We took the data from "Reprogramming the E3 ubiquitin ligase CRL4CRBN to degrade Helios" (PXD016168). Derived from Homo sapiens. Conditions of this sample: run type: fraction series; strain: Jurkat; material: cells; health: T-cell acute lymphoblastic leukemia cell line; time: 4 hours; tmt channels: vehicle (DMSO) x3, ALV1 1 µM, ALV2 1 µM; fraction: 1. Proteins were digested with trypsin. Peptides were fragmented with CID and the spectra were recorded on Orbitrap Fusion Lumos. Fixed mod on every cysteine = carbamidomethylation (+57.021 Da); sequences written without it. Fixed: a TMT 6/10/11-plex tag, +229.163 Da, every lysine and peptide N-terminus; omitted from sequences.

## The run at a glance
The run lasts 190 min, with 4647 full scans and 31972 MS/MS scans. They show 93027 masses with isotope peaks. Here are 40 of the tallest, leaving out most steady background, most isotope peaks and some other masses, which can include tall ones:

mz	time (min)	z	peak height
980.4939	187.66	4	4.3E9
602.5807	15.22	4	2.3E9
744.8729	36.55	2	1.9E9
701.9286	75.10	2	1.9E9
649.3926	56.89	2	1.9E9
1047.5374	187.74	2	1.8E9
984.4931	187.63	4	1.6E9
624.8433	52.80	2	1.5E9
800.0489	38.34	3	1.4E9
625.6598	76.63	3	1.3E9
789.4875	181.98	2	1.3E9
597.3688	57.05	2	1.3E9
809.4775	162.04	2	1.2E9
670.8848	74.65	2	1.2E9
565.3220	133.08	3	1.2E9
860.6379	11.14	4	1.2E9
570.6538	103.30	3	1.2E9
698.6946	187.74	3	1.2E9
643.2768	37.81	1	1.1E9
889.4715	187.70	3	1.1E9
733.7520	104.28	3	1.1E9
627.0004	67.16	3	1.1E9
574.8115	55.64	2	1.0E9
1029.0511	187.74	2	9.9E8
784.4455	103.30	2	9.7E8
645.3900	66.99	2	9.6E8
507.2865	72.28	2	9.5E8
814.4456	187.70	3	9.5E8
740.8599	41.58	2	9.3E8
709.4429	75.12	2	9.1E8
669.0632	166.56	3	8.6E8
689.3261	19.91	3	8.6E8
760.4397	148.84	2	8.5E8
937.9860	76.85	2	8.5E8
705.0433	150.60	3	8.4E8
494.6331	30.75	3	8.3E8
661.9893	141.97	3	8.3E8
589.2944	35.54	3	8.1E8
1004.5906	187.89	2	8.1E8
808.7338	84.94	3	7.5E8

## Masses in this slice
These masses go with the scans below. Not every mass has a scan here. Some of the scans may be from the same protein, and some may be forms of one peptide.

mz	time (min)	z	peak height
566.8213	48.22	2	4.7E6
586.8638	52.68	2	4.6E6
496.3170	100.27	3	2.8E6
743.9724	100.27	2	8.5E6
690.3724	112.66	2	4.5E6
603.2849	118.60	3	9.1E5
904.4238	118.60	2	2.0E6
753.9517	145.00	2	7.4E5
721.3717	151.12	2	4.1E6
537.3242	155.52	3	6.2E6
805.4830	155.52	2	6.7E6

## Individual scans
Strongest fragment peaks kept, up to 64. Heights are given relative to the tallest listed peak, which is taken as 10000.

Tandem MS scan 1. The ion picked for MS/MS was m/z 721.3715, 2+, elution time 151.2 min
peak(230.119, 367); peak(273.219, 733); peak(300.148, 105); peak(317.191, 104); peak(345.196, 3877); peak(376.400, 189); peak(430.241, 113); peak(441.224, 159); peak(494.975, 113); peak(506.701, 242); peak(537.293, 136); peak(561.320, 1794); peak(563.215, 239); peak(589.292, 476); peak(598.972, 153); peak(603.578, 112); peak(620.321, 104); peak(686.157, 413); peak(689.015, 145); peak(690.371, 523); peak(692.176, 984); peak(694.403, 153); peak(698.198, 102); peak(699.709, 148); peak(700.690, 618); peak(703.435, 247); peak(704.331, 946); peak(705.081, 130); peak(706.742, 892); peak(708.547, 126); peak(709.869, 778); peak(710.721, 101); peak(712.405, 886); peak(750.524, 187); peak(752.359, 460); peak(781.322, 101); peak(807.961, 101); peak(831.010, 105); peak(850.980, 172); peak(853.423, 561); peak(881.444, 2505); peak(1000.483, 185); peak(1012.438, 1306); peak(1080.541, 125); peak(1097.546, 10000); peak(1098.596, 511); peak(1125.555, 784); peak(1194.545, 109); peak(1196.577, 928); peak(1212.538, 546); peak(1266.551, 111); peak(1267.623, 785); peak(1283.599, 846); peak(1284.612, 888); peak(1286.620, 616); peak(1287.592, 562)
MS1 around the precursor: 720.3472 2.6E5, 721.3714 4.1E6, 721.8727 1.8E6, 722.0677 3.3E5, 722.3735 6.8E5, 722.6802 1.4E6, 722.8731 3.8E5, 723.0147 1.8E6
Sequence: DPFYEMLAAR
Confidence in the match: near certain, 99%
Assigned peaks: y3 317.19 | b1 345.20 | y5 561.32 | y6 690.37 | b4 752.36 | y7 853.42 | b5 881.44 | y8 1000.48 | b6 1012.44 | y9-NH3 1080.54 | y9 1097.55 | b7 1125.56 | b8 1196.58 | b9 1267.62

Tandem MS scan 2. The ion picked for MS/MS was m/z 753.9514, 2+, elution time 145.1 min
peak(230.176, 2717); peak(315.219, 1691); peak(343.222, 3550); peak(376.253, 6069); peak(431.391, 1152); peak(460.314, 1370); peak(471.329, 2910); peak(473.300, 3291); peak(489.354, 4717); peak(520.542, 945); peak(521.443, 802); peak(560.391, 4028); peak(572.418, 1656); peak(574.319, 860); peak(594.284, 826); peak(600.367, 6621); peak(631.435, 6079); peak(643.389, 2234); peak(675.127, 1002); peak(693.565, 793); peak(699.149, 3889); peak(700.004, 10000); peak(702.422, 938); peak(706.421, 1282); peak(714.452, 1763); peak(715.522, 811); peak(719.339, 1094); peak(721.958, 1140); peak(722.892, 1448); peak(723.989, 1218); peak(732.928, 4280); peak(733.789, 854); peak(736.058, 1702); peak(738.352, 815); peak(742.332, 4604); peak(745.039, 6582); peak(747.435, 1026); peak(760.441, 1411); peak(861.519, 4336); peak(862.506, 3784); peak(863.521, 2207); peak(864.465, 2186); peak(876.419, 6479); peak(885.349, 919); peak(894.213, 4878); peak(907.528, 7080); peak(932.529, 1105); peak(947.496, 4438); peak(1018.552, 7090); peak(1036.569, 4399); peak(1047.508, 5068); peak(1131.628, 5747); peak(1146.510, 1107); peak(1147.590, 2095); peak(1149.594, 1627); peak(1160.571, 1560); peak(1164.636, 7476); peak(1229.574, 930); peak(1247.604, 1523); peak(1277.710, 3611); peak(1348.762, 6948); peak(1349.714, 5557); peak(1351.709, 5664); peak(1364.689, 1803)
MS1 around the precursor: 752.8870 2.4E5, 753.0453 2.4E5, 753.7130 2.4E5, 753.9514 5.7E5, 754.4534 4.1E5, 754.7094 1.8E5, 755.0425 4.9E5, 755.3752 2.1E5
Sequence: IQEFEAALK
Confidence in the match: toss-up, 50%
Close rivals: LQEFEAAIK (toss-up, 50%)
I/L variants: identical fragment masses.
Assigned peaks (top candidate): b2 471.33 | y2 489.35 | y3 560.39 | y8-NH3^2 574.32 | b3 600.37 | y4 631.44 | b4 747.44 | y6 907.53 | b6 947.50 | b7 1018.55 | y7 1036.57 | b8 1131.63 | y8-NH3 1147.59 | y8 1164.64

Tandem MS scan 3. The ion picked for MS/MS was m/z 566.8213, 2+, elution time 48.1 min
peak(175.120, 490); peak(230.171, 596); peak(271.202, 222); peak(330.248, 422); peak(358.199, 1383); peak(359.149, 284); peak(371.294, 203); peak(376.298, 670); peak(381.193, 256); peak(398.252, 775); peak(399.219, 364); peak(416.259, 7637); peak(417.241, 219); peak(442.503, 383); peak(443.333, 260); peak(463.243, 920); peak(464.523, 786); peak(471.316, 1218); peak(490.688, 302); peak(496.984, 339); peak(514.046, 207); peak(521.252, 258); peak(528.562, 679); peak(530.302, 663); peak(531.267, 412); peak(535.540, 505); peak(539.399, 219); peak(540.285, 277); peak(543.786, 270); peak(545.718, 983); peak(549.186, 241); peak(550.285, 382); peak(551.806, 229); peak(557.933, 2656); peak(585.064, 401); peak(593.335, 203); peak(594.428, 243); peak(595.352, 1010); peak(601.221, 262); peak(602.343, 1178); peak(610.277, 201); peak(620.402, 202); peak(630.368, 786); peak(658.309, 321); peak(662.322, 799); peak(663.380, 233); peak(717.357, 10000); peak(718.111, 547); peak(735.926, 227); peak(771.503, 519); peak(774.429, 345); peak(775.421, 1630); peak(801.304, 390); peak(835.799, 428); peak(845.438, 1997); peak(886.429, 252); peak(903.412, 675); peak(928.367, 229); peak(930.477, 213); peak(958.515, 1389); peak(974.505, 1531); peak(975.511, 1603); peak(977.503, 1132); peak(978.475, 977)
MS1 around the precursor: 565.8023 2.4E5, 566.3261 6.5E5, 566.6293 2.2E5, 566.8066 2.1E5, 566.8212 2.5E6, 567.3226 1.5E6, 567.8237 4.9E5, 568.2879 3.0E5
Sequence: QIMDQLR
Confidence in the match: near certain, 99%
Assigned peaks: y1 175.12 | cleaved tag 230.17 | y3-H2O 398.25 | y3-NH3 399.22 | y3 416.26 | a2 443.33 | b2 471.32 | y4 531.27 | b3 602.34 | y5 662.32 | b4 717.36 | y6 775.42 | b5 845.44 | b6 958.52

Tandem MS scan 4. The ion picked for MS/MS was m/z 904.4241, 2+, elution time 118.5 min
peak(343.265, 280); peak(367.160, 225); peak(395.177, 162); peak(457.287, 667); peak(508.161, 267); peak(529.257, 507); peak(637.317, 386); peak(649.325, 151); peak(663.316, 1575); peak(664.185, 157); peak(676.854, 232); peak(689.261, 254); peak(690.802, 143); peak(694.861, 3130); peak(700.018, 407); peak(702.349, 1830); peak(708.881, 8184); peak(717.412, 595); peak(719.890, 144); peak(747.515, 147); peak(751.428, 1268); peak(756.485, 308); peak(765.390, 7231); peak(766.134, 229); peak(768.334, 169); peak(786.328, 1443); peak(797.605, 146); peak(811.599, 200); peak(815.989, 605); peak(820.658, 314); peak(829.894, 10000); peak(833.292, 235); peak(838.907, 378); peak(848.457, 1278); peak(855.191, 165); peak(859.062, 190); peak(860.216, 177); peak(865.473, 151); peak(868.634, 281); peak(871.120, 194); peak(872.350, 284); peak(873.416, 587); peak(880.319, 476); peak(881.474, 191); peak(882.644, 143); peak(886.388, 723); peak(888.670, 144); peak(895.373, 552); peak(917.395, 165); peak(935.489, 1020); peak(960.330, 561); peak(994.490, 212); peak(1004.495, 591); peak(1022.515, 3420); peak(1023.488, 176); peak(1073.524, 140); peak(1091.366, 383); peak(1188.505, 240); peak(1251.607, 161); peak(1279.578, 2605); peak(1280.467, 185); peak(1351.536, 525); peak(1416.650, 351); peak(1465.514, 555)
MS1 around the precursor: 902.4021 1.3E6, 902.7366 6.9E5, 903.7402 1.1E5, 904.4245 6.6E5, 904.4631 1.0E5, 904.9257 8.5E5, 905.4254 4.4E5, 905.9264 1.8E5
Sequence: INPYMSSPCHIEM
Confidence in the match: near certain, 99%
Assigned peaks: b1 343.27 | b2 457.29 | y4 529.26 | y5 689.26 | b4 717.41 | b11^2 765.39 | y6-H2O 768.33 | y6 786.33 | b12^2 829.89 | b5 848.46 | b6 935.49 | b7-H2O 1004.50 | b7 1022.52 | a9 1251.61 | b9 1279.58 | y11 1351.54 | b10 1416.65

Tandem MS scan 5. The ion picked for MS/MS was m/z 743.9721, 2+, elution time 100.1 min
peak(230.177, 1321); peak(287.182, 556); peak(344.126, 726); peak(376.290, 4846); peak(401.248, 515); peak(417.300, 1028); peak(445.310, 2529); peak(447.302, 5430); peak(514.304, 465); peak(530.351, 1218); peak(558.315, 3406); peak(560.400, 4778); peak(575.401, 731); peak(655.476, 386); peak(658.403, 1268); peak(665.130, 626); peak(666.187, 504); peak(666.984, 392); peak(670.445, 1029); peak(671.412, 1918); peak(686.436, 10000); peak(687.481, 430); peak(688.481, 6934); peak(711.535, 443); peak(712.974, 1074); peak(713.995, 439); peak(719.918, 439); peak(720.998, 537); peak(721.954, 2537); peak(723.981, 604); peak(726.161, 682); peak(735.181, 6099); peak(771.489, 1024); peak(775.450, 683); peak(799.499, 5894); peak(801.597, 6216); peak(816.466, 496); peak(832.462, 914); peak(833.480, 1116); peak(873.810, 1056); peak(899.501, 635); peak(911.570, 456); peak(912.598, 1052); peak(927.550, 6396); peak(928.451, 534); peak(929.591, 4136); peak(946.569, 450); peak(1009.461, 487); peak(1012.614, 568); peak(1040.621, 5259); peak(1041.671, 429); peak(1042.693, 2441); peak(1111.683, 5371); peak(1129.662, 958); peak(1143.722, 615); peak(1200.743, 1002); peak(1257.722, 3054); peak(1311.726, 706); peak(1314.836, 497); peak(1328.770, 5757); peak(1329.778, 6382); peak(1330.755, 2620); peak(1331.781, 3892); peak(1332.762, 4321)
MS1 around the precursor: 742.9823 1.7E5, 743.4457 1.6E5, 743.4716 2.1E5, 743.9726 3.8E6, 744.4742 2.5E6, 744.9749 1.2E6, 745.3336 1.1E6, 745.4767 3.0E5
Sequence: GGTLQIQLAK
Confidence in the match: near certain, 99%
Assigned peaks: b1 287.18 | y1 376.29 | y2 447.30 | y3 560.40 | y4-H2O 670.45 | y4-NH3 671.41 | y4 688.48 | a6 771.49 | b6 799.50 | y6-NH3 912.60 | b7 927.55 | y6 929.59 | b8 1040.62 | y7 1042.69 | b9 1111.68 | y8 1143.72 | y9 1200.74

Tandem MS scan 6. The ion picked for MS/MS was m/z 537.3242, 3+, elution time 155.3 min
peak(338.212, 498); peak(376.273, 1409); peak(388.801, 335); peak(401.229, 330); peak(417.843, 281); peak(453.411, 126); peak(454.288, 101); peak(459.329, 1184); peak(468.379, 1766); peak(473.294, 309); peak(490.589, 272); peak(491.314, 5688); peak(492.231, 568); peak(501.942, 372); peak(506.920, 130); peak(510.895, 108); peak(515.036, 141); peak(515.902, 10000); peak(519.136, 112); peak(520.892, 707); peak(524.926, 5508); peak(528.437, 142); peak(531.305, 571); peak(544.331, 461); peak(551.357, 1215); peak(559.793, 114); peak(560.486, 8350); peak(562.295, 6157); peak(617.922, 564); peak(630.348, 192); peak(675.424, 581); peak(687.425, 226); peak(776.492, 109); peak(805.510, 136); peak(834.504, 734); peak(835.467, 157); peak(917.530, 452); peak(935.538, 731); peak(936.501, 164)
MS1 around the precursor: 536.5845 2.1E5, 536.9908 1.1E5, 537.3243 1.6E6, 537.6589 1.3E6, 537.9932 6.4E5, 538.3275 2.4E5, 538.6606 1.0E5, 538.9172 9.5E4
Sequence: ISSIGFTLADK
Confidence in the match: near certain, 99%
Assigned peaks: y4^2 338.21 | y1 376.27 | y2-H2O 473.29 | y2 491.31 | precursor-H2O^3 531.31 | y3-H2O 544.33 | y4 675.42 | b5 687.43 | y5 776.49 | b6 834.50 | b7-H2O 917.53 | b7 935.54

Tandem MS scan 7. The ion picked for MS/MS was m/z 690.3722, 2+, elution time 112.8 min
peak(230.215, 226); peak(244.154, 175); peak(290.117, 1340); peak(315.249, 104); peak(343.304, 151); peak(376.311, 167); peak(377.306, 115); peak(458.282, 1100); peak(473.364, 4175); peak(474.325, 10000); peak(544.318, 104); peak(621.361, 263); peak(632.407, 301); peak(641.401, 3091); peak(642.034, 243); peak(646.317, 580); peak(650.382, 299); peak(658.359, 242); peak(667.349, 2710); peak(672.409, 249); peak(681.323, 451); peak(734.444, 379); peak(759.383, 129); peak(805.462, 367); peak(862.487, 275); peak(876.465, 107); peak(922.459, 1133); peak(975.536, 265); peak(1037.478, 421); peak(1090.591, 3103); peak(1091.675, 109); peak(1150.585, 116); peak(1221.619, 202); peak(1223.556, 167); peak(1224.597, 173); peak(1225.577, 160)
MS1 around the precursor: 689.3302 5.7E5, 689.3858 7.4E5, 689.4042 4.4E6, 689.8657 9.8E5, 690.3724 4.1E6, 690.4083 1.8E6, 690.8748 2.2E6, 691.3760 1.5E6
Sequence: IDYIAGLDS[Formyl]R
Confidence in the match: very likely, 90%
Assigned peaks: a1 315.25 | b2 458.28 | b3 621.36 | y6 646.32 | b4 734.44 | y7 759.38 | b5 805.46 | b6 862.49 | y8 922.46 | b7 975.54 | y9 1037.48 | b8 1090.59

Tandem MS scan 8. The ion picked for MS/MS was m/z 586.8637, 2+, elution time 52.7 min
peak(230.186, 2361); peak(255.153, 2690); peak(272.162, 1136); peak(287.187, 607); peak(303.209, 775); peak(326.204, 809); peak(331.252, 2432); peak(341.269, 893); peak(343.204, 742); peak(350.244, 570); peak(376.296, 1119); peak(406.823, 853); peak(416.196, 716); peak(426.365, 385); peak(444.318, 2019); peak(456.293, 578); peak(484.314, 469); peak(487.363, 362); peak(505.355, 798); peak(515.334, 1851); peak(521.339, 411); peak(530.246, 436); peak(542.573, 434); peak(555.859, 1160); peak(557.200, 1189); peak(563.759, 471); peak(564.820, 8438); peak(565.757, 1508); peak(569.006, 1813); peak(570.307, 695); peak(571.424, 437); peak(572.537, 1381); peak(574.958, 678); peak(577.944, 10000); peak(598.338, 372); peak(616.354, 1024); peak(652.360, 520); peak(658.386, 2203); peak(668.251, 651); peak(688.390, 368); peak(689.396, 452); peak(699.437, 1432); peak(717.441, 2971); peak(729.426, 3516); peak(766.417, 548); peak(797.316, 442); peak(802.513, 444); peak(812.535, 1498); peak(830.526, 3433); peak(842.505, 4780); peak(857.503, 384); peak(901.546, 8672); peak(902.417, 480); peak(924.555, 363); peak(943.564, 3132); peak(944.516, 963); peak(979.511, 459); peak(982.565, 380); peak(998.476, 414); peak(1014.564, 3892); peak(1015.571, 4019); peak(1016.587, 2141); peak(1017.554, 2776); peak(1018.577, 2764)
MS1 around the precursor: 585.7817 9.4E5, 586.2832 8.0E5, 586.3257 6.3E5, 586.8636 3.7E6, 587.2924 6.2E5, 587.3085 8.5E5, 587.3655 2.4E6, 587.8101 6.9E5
Sequence: TLATTLAPR
Confidence in the match: near certain, 99%
Assigned peaks: y2-NH3 255.15 | y2 272.16 | y3 343.20 | b2 444.32 | y4 456.29 | a3 487.36 | b3 515.33 | y6 658.39 | b5-H2O 699.44 | b5 717.44 | y7 729.43 | a6 802.51 | b6-H2O 812.54 | b6 830.53 | y8 842.51 | b7 901.55

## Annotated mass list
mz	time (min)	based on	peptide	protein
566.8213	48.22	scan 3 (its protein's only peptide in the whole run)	QIMDQLR	MED30 (rests on one peptide)
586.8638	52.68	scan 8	TLATTLAPR	HEATR1
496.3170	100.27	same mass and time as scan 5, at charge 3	GGTLQIQLAK	NOL8
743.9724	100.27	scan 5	GGTLQIQLAK	NOL8
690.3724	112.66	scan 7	IDYIAGLDS[Formyl]R	APRT
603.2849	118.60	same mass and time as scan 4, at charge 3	INPYMSSPCHIEM	RPL17
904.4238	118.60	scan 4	INPYMSSPCHIEM	RPL17
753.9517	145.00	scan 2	IQEFEAALK (I or L uncertain)	AKAP9 (or a close relative)
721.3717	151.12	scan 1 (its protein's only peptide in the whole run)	DPFYEMLAAR	CYTH1 (or a close relative) (rests on one peptide)
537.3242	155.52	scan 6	ISSIGFTLADK	NDUFAF1
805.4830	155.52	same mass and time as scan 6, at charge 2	ISSIGFTLADK	NDUFAF1